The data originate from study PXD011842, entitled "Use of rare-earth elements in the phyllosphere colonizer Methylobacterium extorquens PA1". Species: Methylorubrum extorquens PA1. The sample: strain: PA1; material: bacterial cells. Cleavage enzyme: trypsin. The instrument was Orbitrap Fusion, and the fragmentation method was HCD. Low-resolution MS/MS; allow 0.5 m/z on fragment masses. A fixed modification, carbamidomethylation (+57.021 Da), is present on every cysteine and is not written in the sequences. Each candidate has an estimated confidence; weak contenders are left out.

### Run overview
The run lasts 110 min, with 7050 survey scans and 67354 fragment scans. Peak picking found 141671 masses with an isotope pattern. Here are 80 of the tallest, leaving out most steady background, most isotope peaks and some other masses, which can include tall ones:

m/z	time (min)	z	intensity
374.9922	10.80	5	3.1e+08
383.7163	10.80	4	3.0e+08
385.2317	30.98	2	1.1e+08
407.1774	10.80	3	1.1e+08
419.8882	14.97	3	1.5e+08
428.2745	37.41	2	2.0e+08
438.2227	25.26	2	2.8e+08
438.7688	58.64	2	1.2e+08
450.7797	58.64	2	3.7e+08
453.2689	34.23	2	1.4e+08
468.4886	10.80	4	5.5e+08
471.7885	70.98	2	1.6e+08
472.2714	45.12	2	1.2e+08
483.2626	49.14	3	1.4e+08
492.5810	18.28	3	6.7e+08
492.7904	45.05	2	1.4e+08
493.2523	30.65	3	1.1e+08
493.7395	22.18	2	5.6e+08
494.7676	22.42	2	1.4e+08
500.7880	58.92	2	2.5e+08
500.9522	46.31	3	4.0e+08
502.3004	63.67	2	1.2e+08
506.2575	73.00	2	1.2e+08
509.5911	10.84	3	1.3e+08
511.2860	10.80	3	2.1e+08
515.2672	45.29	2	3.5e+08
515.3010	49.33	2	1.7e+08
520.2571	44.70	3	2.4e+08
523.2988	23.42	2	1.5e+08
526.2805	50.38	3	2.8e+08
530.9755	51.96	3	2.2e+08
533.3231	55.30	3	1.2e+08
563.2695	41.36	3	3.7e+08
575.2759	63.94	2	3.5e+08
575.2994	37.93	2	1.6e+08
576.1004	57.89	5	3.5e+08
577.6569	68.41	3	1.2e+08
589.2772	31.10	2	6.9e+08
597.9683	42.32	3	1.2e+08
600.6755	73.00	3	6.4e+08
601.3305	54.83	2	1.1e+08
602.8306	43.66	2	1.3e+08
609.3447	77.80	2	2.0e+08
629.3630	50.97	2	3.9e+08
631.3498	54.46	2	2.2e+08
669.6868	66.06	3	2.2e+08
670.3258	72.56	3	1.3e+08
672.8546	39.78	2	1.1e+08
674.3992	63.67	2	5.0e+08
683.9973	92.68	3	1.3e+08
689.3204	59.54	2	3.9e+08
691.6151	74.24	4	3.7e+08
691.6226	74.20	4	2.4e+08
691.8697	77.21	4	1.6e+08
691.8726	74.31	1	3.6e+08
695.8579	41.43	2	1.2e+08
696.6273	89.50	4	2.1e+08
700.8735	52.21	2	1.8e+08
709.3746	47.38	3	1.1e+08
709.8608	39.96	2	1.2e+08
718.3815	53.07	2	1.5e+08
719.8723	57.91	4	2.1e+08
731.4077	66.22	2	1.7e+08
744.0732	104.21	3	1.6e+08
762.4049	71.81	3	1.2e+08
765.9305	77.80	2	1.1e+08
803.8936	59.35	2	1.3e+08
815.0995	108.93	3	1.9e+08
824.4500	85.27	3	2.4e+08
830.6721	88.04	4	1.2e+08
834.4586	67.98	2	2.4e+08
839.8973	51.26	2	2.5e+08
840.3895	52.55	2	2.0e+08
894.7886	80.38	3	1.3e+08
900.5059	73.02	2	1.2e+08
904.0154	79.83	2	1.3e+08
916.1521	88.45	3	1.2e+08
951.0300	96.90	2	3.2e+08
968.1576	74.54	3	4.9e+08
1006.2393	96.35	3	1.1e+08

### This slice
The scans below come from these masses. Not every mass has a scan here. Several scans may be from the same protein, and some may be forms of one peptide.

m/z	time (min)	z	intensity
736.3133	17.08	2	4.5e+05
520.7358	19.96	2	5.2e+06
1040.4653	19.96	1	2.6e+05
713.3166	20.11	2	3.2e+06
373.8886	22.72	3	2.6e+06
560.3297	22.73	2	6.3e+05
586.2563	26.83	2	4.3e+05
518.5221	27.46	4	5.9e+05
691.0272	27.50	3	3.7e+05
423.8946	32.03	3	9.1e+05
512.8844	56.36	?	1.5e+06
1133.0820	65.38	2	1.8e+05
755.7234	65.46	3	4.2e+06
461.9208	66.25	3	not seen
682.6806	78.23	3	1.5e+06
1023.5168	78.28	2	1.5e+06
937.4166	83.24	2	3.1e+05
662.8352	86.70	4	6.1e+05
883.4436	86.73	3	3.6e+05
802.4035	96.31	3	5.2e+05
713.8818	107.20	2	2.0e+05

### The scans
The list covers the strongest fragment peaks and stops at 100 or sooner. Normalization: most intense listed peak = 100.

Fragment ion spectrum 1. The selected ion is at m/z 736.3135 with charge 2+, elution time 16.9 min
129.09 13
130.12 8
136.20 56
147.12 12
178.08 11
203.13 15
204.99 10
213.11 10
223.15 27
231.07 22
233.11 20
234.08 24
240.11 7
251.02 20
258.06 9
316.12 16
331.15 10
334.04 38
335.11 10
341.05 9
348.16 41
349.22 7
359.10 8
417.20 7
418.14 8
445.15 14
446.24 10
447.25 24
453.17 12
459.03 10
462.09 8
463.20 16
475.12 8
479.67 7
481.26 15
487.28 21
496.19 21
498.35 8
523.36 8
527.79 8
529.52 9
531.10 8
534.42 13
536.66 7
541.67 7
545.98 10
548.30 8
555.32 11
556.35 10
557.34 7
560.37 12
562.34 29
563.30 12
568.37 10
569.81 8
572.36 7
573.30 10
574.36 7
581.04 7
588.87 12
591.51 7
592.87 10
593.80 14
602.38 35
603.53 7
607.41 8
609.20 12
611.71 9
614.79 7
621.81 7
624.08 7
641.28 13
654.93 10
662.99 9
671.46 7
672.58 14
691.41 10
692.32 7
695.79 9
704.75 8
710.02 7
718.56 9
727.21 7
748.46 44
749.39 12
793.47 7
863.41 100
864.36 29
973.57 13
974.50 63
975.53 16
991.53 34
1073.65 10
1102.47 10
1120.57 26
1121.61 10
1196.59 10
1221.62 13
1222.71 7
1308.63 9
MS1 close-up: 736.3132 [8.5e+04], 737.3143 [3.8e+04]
Peak labels:
129.09,y1-H2O
147.12,y1
223.15,a2
233.11,b2-H2O
234.08,y2
251.02,b2
331.15,y3-NH3
334.04,b3-H2O
348.16,y3
447.25,y4
453.17,a4
463.20,b4-H2O
481.26,b4
562.34,y5
563.30,y5 isotope
602.38,y11-H2O++
609.20,b5
654.93,y12++
691.41,y6
748.46,y7
749.39,y7 isotope
863.41,y8
864.36,y8 isotope
974.50,y9-NH3
975.53,y9-NH3 isotope
991.53,y9
1102.47,y10-H2O
1120.57,y10
1121.61,y10 isotope
1221.62,y11
1222.71,y11 isotope
1308.63,y12
Sequence: YSTEQN[Deamidated]GEDVNSK, highly likely, 95%

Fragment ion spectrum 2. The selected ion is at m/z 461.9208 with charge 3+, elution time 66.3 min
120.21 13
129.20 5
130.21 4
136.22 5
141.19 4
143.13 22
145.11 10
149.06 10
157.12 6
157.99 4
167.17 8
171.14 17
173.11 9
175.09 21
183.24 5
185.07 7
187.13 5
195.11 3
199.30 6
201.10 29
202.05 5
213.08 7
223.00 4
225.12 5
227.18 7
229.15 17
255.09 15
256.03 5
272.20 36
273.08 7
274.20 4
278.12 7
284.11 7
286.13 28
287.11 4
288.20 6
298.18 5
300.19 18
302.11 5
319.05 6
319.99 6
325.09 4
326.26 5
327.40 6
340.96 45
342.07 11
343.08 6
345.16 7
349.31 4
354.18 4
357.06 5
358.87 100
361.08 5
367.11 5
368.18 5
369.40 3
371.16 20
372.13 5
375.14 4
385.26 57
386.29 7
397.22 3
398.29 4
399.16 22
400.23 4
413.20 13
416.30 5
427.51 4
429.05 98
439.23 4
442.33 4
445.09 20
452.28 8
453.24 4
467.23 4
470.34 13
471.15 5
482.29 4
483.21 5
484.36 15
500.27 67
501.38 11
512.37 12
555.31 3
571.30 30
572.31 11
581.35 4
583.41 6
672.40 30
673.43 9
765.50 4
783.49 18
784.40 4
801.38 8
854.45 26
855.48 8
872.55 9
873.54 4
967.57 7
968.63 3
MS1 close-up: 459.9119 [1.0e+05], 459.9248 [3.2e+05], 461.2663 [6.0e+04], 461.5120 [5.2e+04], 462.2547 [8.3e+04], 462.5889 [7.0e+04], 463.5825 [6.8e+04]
Peak labels:
143.13,a2
157.12,y1-H2O
171.14,b2
175.09,y1
255.09,y2-NH3
272.20,y2
286.13,b3
385.26,y3
386.29,y3 isotope
399.16,b4
400.23,b4 isotope
482.29,y4-H2O
483.21,y4-NH3
484.36,y9-H2O++ or a5
500.27,y4
501.38,y4 isotope
512.37,b5
571.30,y5
572.31,y5 isotope
583.41,b6
672.40,y6
673.43,y6 isotope
801.38,y7
854.45,y8-H2O
855.48,y8-H2O isotope
872.55,y8
873.54,y8 isotope
Sequence: VADIIAETADIPR, almost certain, 99%

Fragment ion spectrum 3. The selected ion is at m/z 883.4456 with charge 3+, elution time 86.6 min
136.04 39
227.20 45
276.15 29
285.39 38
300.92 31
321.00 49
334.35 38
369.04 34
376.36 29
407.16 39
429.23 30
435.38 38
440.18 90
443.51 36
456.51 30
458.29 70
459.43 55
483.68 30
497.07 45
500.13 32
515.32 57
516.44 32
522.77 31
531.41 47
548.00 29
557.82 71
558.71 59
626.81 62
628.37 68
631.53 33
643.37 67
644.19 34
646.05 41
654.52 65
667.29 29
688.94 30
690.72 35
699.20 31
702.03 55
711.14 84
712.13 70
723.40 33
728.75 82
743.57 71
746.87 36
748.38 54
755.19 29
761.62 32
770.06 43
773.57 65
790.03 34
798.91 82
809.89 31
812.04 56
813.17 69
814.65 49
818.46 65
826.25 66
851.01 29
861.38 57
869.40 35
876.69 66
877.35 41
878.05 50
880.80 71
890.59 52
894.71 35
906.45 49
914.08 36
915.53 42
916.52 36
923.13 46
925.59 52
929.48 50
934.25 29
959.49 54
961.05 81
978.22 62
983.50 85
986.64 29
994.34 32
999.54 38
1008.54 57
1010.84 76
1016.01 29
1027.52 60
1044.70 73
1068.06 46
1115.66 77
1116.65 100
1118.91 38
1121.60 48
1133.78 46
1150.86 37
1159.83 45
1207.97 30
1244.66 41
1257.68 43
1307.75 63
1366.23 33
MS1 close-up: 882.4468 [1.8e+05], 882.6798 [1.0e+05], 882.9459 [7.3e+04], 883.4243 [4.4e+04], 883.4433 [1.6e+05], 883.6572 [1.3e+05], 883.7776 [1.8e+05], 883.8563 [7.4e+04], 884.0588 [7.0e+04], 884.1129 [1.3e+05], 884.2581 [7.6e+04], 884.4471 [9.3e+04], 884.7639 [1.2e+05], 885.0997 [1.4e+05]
Peak labels:
376.36,b7++
515.32,y4
628.37,y5
654.52,b12++
711.14,b13++
743.57,y6
814.65,y7
915.53,y8
1044.70,y9
1115.66,y10
1121.60,b10
1159.83,y21++
1307.75,b12
Sequence: SNETATFDRVADIIAETADIPRDK, almost certain, 99%

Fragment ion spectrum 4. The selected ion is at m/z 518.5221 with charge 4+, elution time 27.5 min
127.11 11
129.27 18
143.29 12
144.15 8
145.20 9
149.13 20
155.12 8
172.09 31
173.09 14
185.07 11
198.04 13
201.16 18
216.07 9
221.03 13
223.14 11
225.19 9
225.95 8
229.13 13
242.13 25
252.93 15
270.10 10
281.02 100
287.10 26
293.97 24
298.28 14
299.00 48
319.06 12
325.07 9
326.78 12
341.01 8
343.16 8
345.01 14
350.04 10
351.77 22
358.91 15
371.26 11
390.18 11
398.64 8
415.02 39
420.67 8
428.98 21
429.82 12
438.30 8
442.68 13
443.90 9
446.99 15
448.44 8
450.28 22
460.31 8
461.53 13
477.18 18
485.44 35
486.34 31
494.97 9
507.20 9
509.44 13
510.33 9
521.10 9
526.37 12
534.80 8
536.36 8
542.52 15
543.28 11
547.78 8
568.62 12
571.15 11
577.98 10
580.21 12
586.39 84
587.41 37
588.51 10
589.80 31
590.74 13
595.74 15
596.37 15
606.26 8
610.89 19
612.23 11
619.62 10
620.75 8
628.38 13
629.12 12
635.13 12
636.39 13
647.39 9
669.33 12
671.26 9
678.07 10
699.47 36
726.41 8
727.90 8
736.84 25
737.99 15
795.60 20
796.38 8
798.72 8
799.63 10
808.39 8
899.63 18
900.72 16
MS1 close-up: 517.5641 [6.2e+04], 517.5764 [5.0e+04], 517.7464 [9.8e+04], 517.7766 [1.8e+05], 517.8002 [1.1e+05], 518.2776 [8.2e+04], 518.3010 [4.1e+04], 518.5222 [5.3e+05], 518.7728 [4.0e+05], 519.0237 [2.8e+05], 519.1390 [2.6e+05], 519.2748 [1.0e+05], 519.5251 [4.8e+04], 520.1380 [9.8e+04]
Peak labels:
155.12,b2-NH3
172.09,b2
270.10,b3-NH3
287.10,b3
390.18,y3
536.36,y10++
586.39,y5
587.41,y5 isotope
699.47,y6
727.90,y14-H2O++
798.72,y7
899.63,y8
Sequence: NGDPSKGETNTATVLPVKDK, almost certain, 99%

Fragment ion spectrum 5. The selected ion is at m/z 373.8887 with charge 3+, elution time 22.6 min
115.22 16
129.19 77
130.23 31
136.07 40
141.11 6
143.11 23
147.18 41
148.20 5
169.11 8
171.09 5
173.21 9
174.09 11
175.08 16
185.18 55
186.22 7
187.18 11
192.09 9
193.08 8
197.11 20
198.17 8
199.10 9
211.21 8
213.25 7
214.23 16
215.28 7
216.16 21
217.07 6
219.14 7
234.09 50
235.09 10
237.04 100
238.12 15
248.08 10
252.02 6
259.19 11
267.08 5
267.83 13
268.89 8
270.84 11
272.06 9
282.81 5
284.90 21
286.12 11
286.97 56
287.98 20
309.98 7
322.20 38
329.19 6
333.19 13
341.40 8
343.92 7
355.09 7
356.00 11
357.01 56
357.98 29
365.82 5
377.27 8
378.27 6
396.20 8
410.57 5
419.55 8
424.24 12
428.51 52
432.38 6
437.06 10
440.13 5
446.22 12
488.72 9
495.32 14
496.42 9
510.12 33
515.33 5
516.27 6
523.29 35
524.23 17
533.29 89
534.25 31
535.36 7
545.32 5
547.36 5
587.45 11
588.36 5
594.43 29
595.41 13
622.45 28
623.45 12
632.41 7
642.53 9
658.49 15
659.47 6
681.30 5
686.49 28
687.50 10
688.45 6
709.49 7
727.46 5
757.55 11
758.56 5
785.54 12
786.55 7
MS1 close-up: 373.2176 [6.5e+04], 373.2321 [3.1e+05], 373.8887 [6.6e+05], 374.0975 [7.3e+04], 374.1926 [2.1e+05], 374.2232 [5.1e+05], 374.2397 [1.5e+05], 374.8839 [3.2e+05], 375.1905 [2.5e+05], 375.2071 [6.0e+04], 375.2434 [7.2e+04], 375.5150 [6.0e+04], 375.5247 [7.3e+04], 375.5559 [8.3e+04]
Peak labels:
129.19,y1-H2O
136.07,immonium Y
147.18,y1
216.16,y2-H2O
234.09,y2
237.04,a2
322.20,b3
333.19,y3
428.51,y8++
432.38,y4
510.12,y9++
545.32,y5
642.53,y6
Sequence: TYGRPLVVSK, almost certain, 99%

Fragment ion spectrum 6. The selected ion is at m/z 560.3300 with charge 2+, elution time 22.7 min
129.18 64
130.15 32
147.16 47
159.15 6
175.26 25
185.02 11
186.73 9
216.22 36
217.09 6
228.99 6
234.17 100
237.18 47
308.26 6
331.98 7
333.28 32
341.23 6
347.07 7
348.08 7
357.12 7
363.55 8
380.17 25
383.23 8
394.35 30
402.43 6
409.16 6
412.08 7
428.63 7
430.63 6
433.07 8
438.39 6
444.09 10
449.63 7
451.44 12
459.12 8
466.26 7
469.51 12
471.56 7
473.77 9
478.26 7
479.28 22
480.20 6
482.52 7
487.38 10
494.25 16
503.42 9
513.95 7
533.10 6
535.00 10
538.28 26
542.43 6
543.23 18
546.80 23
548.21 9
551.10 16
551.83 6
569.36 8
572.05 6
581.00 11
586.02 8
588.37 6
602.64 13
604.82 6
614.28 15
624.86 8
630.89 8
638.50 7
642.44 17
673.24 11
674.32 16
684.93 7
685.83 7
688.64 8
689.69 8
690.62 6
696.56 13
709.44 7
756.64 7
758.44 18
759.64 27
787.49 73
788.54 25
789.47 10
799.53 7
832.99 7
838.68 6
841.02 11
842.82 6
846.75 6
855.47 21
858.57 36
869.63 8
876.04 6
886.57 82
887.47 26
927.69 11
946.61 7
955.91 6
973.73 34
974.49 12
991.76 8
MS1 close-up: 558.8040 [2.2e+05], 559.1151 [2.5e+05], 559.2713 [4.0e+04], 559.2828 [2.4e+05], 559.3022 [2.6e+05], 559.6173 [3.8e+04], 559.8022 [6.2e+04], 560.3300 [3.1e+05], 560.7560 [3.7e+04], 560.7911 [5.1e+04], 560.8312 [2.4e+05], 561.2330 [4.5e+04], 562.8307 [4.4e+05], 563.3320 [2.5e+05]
The same neutral mass as scan 5, at another charge and at about the same time. Shared peaks include that scan's y1, y2, y3 and y6.
Peak labels:
129.18,y1-H2O
147.16,y1
216.22,y2-H2O
234.17,y2
237.18,a2
333.28,y3
394.35,b7++
478.26,b4
642.44,y6
787.49,b7
788.54,b7 isotope
855.47,y8
886.57,b8
887.47,b8 isotope
973.73,b9
Sequence: TYGRPLVVSK, almost certain, 98%

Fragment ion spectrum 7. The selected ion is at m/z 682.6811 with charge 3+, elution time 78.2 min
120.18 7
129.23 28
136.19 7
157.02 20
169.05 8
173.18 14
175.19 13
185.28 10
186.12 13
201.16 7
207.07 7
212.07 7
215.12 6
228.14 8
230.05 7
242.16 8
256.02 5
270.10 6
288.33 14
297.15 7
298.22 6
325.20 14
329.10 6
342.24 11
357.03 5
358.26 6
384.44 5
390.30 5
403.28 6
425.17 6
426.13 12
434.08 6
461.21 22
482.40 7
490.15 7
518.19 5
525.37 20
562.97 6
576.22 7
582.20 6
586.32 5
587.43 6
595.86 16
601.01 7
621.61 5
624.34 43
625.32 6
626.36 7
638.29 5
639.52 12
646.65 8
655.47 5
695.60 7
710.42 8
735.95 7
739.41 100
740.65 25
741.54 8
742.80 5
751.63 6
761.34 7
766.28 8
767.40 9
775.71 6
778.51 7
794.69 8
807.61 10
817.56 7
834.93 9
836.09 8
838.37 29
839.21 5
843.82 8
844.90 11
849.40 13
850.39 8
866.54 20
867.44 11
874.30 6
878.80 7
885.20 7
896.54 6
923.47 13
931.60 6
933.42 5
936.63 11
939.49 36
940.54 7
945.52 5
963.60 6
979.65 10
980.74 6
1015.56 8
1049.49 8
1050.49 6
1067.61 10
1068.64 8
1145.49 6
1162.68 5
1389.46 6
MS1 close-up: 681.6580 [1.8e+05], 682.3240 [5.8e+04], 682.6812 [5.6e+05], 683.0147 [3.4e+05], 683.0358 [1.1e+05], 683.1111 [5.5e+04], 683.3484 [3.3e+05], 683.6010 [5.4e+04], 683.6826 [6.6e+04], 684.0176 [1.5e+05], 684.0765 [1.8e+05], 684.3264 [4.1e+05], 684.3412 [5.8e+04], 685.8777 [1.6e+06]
Peak labels:
129.23,a2
136.19,immonium Y
157.02,b2 or y1-H2O
175.19,y1
228.14,b3
325.20,b4-NH3
342.24,b4
390.30,y3
461.21,y4
525.37,y9-H2O++
595.86,b12-H2O++
624.34,y5
625.32,y5 isotope
739.41,y6
767.40,b8
838.37,y7
839.21,y7 isotope
866.54,b9
867.44,b9 isotope
936.63,b18++ or y17-H2O++
939.49,y8
940.54,y8 isotope
945.52,y17++
979.65,b10
980.74,b10 isotope
1067.61,y9
1068.64,y9 isotope
Sequence: GVANPAEQVLQTVDYANTR, almost certain, 99%

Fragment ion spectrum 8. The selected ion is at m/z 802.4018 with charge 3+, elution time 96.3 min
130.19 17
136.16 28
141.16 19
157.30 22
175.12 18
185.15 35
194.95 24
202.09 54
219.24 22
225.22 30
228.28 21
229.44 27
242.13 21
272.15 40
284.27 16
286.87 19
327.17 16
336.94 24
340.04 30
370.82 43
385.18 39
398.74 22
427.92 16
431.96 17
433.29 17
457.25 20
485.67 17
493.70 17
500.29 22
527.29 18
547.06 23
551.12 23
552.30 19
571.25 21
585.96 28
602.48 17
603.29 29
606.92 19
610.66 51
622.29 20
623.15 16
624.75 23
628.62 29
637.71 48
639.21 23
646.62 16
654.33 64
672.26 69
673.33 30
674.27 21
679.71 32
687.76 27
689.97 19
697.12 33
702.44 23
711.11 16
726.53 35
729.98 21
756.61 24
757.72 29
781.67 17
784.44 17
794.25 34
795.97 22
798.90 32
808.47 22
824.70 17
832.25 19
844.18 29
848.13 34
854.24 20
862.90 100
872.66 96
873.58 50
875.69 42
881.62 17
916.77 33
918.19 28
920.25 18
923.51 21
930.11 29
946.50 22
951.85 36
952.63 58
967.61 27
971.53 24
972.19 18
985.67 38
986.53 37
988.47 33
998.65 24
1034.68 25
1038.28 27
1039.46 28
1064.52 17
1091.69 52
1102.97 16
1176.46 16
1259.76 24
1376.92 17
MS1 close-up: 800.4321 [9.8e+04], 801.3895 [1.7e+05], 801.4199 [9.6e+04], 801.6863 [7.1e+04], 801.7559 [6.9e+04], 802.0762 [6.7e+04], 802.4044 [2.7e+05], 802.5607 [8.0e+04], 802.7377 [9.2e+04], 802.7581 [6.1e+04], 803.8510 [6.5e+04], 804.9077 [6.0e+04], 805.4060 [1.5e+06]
Against scan 3, the neutral mass is about 243.13 Da lighter. The peaks in common include that scan's b12++ and b13++. Moved by the same mass: scan 3's y4 to 272.15 (y2 here), y5 to 385.18 (y3 here), y6 to 500.29 (y4 here), y7 to 571.25 (y5 here), y8 to 672.26 (y6 here).
Peak labels:
175.12,y1
202.09,b2
272.15,y2
385.18,y3
500.29,y4
571.25,y5
654.33,b12++
672.26,y6
673.33,y6 isotope
711.11,b13++
872.66,y8
873.58,y8 isotope
918.19,b17++
951.85,y17++
967.61,y9-H2O
985.67,y9
1038.28,y19++
Sequence: SNETATFDRVADIIAETADIPR, almost certain, 99%

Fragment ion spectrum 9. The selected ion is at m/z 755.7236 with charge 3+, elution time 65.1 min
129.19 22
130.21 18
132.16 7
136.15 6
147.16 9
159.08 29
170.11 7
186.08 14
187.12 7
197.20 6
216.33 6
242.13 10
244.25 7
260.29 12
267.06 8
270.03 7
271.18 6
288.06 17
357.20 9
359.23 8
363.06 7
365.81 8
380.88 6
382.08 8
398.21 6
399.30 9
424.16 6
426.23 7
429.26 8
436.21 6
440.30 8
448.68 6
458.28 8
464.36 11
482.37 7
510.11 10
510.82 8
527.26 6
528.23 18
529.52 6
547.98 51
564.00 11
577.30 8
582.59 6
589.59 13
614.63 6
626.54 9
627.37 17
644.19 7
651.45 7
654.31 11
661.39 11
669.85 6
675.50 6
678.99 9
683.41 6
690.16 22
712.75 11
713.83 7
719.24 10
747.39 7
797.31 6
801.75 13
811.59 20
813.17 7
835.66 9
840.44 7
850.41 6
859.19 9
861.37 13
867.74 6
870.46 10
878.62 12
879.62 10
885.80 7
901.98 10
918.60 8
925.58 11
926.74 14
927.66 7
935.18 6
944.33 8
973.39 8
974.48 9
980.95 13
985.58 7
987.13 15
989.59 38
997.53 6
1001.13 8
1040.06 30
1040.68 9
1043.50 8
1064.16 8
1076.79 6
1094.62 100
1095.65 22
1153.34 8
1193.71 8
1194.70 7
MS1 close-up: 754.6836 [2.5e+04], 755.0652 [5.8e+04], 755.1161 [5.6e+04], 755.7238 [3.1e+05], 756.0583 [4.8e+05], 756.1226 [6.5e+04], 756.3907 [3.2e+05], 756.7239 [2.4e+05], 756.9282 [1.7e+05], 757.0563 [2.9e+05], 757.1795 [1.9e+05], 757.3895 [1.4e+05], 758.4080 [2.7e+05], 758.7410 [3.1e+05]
Peak labels:
129.19,y1-H2O
136.15,immonium Y
147.16,y1
159.08,immonium W
260.29,y2
288.06,b2
359.23,y3
398.21,b3-H2O
399.30,b3-NH3 or y6++
527.26,b4-H2O
547.98,y9++
627.37,b5-NH3
651.45,y5-H2O
661.39,y11++ or b12-H2O++
690.16,y12++
811.59,y14++
861.37,y15++
870.46,b7-NH3
925.58,y16++
926.74,y7
927.66,y7 isotope
944.33,b8
989.59,y17++
997.53,y8
1040.06,y18++
1094.62,y9
1095.65,y9 isotope
1193.71,y10
1194.70,y10 isotope
Sequence: WTQEVNEGKVPAEQYFVLK, almost certain, 99%

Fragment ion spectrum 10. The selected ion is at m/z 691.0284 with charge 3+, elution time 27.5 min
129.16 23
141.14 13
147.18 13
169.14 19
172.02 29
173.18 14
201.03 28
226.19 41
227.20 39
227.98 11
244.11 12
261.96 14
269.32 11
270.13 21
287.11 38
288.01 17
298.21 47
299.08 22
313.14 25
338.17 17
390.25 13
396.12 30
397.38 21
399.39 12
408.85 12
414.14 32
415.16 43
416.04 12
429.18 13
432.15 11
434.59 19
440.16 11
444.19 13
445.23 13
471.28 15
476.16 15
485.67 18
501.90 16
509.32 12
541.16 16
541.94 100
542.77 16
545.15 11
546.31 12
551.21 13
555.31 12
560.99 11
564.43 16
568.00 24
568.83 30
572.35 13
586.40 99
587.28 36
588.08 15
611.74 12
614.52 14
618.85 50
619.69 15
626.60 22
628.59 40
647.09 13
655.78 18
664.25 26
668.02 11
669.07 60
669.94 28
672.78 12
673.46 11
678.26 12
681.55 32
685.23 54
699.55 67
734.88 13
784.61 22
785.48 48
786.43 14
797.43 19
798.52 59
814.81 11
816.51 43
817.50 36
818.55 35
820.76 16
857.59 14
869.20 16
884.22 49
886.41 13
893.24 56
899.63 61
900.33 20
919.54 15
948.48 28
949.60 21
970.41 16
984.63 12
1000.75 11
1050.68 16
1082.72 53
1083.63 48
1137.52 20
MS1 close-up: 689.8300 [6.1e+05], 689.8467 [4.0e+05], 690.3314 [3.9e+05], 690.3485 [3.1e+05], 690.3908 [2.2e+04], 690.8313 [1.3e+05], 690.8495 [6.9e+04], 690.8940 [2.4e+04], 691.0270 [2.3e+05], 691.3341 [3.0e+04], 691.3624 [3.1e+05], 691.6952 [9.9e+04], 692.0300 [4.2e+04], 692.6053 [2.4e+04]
Same neutral mass as scan 4, at another charge and at about the same time. Recurring here: scan 4's b2, b3, y3, y5, y6, y7 and y8.
Peak labels:
129.16,y1-H2O
147.18,y1
172.02,b2
270.13,b3-NH3
287.11,b3
390.25,y3
471.28,b5
551.21,b11++
586.40,y5
587.28,y5 isotope
685.23,precursor-H2O+++
699.55,y6
785.48,b8
786.43,b8 isotope
798.52,y7
886.41,b9
893.24,y17++
899.63,y8
Sequence: NGDPSKGETNTATVLPVKDK, almost certain, 99%

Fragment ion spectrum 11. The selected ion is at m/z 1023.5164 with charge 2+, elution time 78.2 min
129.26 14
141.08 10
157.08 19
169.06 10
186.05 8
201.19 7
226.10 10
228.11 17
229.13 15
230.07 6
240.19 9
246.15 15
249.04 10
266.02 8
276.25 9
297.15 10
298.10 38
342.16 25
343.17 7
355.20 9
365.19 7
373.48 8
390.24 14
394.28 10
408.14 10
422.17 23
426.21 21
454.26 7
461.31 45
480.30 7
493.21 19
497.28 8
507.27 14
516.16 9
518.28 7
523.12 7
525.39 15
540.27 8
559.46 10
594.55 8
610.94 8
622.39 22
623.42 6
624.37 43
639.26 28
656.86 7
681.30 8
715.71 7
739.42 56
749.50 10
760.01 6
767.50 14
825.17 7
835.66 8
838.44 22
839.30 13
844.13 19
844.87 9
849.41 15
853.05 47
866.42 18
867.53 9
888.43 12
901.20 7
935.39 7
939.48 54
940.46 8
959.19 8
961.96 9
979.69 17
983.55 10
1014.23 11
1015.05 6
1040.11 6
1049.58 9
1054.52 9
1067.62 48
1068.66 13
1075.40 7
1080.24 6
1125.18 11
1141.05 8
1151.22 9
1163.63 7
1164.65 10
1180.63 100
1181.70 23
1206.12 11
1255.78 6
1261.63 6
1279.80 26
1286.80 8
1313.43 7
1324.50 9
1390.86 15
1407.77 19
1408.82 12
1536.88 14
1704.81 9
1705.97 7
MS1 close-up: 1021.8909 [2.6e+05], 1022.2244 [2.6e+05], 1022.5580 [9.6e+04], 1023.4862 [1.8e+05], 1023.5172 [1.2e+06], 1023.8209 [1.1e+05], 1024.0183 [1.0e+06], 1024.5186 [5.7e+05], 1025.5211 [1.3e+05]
Same neutral mass as scan 7, at another charge and at about the same time. Shared peaks include that scan's b10, y3, y4, y5, y6, y7, y8 and y9.
Peak labels:
129.26,a2
157.08,b2
228.11,b3
276.25,y2
342.16,b4
390.24,y3
422.17,b5-NH3
461.31,y4
493.21,b6-NH3
622.39,b7-NH3
623.42,b7-NH3 isotope
624.37,y5
639.26,b7
739.42,y6
749.50,b8-H2O
760.01,y13-H2O++
767.50,b8
838.44,y7
839.30,y7 isotope
849.41,b9-NH3
853.05,y15++
866.42,b9
867.53,b9 isotope
901.20,y16-H2O++
939.48,y8
940.46,y8 isotope
979.69,b10
1049.58,y9-H2O
1067.62,y9
1068.66,y9 isotope
1163.63,y10-NH3
1180.63,y10
1181.70,y10 isotope
1261.63,y11-H2O
1279.80,y11
1407.77,y12
1408.82,y12 isotope
1536.88,y13
1704.81,y15
1705.97,y15 isotope
Sequence: GVANPAEQVLQTVDYANTR, almost certain, 99%

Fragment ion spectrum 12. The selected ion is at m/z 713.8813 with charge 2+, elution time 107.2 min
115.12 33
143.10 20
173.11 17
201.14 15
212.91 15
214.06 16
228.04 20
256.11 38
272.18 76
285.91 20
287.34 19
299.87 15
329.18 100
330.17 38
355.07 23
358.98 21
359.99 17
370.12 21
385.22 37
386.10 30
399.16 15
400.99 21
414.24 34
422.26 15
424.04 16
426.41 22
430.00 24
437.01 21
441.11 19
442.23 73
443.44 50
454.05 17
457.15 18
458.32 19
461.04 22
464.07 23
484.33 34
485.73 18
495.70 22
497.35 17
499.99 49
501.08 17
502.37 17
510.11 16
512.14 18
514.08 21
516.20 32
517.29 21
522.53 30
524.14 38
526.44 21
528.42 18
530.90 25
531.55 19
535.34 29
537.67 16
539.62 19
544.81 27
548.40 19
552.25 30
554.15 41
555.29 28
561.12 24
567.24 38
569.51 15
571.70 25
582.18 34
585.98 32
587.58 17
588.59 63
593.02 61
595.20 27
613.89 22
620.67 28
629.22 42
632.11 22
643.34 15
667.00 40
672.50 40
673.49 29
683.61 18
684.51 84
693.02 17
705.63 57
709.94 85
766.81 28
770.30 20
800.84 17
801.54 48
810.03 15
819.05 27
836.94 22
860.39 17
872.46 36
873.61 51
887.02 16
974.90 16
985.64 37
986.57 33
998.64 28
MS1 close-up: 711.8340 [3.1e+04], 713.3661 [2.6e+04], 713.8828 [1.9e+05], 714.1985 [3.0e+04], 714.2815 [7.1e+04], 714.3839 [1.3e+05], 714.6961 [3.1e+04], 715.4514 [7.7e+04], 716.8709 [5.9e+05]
Compared with scan 2, the neutral mass is about 43.01 Da heavier. Recurring here: that scan's y2, y3, y6, y7 and y8. Shifted by that mass: scan 2's b2 to 214.06, b3 to 329.18, b4 to 442.23.
Peak labels:
115.12,a1
143.10,b1
214.06,b2
272.18,y2
329.18,b3
385.22,y3
442.23,b4
672.50,y6
801.54,y7
872.46,y8
985.64,y9
Sequence: [Carbamyl]-VADIIAETADIPR, highly likely, 85%

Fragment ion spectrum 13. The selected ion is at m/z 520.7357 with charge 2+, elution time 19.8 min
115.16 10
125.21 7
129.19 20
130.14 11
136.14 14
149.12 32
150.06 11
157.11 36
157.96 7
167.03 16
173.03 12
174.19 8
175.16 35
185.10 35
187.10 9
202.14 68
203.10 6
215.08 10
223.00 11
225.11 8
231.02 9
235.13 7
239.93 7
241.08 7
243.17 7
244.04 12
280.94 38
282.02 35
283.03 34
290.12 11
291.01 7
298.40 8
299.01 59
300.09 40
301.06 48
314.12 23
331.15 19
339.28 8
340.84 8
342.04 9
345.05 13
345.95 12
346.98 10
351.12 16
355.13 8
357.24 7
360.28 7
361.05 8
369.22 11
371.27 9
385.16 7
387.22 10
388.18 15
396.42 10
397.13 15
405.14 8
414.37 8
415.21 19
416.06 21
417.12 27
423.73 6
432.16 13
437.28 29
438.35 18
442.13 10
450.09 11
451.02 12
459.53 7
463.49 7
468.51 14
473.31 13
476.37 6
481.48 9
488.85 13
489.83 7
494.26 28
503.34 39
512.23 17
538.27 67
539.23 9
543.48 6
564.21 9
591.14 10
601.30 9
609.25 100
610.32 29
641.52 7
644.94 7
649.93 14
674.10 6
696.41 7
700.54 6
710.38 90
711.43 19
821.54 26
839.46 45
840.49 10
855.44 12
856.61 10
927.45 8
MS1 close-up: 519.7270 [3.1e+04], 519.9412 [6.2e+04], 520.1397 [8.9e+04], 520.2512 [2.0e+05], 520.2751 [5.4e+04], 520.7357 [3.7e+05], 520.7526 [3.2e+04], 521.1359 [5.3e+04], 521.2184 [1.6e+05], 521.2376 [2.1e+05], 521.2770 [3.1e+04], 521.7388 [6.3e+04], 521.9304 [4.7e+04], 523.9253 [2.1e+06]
Peak labels:
157.11,y1-H2O
175.16,y1
185.10,b2-NH3
202.14,b2
290.12,y2
314.12,b3-NH3
331.15,b3
415.21,b4-NH3
432.16,b4
437.28,y3
503.34,b5
538.27,y4
539.23,y4 isotope
609.25,y5
610.32,y5 isotope
710.38,y6
711.43,y6 isotope
839.46,y7
840.49,y7 isotope
Sequence: SNETATFDR, almost certain, 99%

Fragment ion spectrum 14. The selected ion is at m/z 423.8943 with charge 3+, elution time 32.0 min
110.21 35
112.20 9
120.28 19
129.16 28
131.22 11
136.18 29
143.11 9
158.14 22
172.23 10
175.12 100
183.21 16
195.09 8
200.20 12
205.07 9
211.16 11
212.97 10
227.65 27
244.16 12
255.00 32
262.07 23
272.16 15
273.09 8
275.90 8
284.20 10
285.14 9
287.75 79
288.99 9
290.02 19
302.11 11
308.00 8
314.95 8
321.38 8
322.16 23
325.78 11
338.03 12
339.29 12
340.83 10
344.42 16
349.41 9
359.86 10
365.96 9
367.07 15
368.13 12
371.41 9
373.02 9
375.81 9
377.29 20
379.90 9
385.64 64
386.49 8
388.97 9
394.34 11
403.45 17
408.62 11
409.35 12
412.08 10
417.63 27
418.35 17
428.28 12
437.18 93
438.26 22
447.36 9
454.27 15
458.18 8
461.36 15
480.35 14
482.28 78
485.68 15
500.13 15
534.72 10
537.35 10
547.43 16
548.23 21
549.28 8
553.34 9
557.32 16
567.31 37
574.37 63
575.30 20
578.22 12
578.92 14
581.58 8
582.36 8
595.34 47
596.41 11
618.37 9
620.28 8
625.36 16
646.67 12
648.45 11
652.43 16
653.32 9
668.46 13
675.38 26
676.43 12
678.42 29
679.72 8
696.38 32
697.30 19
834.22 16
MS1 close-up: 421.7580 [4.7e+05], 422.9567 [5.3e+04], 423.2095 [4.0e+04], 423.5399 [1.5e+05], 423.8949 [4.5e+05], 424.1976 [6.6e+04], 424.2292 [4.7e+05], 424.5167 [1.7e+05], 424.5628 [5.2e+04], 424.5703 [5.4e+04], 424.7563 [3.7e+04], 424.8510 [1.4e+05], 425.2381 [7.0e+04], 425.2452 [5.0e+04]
Peak labels:
110.21,immonium H
158.14,y1-NH3
175.12,y1
244.16,a2
272.16,b2
287.75,y4++
437.18,y3
438.26,y3 isotope
482.28,b4
574.37,y4
575.30,y4 isotope
595.34,b5
596.41,b5 isotope
675.38,y5
676.43,y5 isotope
696.38,b6
697.30,b6 isotope
Sequence: DRPLLTHFDR, almost certain, 99%

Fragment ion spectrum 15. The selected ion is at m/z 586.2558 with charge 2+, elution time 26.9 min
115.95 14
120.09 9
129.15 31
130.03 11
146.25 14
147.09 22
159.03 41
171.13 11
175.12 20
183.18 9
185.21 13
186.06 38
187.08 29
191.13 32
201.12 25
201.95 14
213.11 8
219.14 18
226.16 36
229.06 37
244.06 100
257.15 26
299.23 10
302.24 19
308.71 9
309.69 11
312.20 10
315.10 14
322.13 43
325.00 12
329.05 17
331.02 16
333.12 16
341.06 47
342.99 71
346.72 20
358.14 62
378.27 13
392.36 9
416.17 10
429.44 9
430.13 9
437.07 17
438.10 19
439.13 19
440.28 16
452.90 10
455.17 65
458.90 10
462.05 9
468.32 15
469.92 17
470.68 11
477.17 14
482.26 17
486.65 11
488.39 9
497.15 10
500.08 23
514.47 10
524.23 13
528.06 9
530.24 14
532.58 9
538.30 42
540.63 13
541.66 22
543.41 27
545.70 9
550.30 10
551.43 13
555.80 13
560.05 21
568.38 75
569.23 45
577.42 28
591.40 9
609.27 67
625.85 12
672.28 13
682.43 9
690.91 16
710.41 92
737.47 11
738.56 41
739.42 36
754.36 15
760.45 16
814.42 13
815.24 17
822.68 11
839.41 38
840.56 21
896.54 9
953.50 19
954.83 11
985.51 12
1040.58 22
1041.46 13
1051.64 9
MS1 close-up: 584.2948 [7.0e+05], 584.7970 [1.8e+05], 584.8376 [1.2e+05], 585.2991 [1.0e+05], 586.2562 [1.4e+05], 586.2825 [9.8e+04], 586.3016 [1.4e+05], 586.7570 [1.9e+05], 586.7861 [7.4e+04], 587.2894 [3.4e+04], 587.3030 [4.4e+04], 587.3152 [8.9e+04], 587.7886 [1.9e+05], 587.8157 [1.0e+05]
Compared with scan 13, the neutral mass is about 131.04 Da heavier. Shared peaks include scan 13's y1, y3, y4, y5, y6 and y7. Moved by the same mass: scan 13's b2 to 333.12 (b3 here), b3 to 462.05 (b4 here).
Peak labels:
120.09,immonium F
175.12,y1
191.13,a2
201.12,b2-H2O
219.14,b2
315.10,b3-H2O
333.12,b3
437.07,y3
462.05,b4
538.30,y4
577.42,precursor-H2O++
609.27,y5
710.41,y6
839.41,y7
840.56,y7 isotope
953.50,y8
1040.58,y9
1041.46,y9 isotope
Sequence: MSNETATFDR, almost certain, 99%

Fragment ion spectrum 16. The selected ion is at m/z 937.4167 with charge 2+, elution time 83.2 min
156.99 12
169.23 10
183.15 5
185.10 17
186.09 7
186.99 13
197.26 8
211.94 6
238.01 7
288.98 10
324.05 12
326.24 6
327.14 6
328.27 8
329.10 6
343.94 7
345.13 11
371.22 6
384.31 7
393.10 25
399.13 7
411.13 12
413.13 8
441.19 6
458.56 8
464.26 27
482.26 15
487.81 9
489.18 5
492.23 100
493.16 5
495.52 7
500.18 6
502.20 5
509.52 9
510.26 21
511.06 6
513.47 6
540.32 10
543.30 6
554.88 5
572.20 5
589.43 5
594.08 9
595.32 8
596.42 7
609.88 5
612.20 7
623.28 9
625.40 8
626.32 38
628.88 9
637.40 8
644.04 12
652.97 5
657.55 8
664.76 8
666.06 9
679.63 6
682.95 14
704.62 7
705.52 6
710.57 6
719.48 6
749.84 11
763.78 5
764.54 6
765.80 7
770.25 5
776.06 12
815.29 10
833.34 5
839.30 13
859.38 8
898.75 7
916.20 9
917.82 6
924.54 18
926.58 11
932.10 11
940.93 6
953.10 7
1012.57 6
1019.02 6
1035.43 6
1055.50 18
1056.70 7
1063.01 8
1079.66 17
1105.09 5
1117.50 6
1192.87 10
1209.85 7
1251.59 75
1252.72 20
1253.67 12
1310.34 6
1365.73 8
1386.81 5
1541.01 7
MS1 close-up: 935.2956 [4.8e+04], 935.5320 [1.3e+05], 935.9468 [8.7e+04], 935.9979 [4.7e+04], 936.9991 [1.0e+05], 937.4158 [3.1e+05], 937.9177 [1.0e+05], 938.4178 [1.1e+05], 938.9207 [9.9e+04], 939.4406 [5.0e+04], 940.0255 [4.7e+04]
Peak labels:
288.98,y2
324.05,b3
371.22,y3-NH3
393.10,b4-H2O
411.13,b4
482.26,a5
489.18,y4
492.23,b5-H2O
510.26,b5
511.06,b5 isotope
623.28,b6
626.32,y10++
682.95,y11++
764.54,y6
776.06,y13++
924.54,y7
1055.50,y8
1056.70,y8 isotope
1251.59,y10
1252.72,y10 isotope
Sequence: [Gln->pyro-Glu]-QDPSVIPVMCCDTVNR, almost certain, 99%

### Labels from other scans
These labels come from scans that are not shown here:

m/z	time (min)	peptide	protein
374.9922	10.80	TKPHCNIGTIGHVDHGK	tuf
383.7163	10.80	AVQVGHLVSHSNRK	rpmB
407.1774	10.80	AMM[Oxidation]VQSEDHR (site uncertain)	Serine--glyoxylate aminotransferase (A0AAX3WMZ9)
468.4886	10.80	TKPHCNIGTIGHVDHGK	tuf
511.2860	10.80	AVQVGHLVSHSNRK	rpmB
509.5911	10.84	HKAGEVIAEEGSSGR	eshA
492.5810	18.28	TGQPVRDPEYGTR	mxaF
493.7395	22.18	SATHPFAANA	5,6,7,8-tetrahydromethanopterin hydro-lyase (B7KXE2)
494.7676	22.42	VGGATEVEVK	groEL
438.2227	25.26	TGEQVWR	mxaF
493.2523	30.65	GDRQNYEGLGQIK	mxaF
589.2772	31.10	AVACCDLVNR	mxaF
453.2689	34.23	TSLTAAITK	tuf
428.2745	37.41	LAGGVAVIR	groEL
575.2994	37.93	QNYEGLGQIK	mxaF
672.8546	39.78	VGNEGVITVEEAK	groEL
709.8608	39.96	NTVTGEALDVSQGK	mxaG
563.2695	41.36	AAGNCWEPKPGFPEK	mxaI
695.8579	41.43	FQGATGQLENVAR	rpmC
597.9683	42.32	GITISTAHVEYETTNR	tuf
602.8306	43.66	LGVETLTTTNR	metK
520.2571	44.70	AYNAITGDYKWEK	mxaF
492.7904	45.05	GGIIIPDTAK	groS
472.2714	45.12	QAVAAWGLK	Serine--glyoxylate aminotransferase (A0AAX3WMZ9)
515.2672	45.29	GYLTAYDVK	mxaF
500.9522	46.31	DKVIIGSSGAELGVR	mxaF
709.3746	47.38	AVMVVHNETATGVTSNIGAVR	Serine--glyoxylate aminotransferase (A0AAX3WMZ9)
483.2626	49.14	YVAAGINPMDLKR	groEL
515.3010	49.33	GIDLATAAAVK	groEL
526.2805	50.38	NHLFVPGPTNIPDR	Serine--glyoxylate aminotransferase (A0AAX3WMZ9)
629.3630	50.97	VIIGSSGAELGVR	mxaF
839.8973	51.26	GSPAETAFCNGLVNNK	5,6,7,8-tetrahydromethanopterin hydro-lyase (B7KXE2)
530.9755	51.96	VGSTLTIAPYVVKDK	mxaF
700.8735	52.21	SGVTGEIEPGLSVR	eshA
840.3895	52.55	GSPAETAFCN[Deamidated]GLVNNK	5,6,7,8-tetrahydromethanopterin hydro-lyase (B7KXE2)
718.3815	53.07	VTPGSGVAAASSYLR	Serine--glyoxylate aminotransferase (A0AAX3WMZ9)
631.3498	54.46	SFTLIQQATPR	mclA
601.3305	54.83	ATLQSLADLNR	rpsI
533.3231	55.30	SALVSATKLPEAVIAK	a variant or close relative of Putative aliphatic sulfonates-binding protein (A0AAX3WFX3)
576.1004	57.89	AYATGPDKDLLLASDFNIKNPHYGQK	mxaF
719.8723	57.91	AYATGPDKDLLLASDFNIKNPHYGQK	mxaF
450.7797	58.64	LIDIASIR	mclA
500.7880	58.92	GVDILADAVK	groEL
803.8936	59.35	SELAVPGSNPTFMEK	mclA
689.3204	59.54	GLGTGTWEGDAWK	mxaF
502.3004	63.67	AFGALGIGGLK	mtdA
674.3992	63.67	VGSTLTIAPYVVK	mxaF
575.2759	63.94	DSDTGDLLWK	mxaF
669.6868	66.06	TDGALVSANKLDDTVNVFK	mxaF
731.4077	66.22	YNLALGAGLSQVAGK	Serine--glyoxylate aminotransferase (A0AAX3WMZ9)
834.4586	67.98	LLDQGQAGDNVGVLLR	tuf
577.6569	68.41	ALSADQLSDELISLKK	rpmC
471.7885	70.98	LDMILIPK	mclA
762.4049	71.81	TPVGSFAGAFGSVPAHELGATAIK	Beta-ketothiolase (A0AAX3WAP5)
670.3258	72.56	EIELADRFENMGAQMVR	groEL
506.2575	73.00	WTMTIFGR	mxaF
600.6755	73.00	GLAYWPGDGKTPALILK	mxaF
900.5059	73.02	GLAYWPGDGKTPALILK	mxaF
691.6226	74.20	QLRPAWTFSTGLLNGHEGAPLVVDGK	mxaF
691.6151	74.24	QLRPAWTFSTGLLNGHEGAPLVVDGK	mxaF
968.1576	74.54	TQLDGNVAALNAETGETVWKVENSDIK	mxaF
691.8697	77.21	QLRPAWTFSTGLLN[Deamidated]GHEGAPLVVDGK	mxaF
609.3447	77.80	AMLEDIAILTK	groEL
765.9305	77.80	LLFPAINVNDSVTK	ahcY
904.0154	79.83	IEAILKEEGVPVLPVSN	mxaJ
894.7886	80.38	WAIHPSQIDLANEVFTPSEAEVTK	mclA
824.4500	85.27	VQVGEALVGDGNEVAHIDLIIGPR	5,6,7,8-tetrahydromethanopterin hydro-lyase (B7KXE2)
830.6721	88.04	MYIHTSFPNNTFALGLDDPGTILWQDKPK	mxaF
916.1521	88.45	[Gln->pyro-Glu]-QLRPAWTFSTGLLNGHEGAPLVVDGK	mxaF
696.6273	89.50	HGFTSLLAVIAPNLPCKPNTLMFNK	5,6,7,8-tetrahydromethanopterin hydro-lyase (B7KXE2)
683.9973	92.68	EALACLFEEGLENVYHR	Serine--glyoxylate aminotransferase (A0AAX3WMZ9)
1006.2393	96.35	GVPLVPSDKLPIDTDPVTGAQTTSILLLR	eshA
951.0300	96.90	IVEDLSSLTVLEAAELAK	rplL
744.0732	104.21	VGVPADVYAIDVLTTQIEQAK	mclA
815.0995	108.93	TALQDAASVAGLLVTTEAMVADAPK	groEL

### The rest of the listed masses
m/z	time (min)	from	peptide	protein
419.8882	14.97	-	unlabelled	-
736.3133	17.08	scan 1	YSTEQN[Deamidated]GEDVNSK	Putative PQQ-linked dehydrogenase (A0A2N9ATZ4)
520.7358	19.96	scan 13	SNETATFDR	acpXL
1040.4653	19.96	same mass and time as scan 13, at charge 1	SNETATFDR	acpXL
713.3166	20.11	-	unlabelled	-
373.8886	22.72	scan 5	TYGRPLVVSK	Putative PQQ-linked dehydrogenase (A0A2N9ATZ4)
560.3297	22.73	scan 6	TYGRPLVVSK	Putative PQQ-linked dehydrogenase (A0A2N9ATZ4)
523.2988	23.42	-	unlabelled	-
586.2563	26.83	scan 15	MSNETATFDR	acpXL
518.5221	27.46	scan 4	NGDPSKGETNTATVLPVKDK	Putative PQQ-linked dehydrogenase (A0A2N9ATZ4)
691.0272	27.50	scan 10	NGDPSKGETNTATVLPVKDK	Putative PQQ-linked dehydrogenase (A0A2N9ATZ4)
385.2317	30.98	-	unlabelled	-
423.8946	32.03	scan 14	DRPLLTHFDR	Putative PQQ-linked dehydrogenase (A0A2N9ATZ4)
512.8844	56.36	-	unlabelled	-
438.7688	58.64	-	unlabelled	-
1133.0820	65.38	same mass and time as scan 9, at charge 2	WTQEVNEGKVPAEQYFVLK	acpXL
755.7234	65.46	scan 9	WTQEVNEGKVPAEQYFVLK	acpXL
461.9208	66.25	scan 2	VADIIAETADIPR	acpXL
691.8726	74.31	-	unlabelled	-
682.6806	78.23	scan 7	GVANPAEQVLQTVDYANTR	Putative PQQ-linked dehydrogenase (A0A2N9ATZ4)
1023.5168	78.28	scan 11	GVANPAEQVLQTVDYANTR	Putative PQQ-linked dehydrogenase (A0A2N9ATZ4)
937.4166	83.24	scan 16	[Gln->pyro-Glu]-QDPSVIPVMCCDTVNR	Putative PQQ-linked dehydrogenase (A0A2N9ATZ4)
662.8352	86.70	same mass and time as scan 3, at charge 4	SNETATFDRVADIIAETADIPRDK	acpXL
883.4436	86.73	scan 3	SNETATFDRVADIIAETADIPRDK	acpXL
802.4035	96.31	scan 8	SNETATFDRVADIIAETADIPR	acpXL
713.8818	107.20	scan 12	[Carbamyl]-VADIIAETADIPR	acpXL

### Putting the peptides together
- Scans 1, 4, 5, 6, 7, 10, 11, 14 and 16: 6 peptides of Putative PQQ-linked dehydrogenase (TK0001_4166, A0A2N9ATZ4, Methylorubrum extorquens). These scans cover residues 33-51, 120-135, 169-188, 341-350 and 388-410 of its 606 residues.
- Scans 2, 3, 8, 9, 12, 13 and 15: 6 peptides of Acyl carrier protein (acpXL, A0A1S1P5J8, Methylorubrum extorquens). These scans cover residues 1-25 and 63-81 of its 98 residues.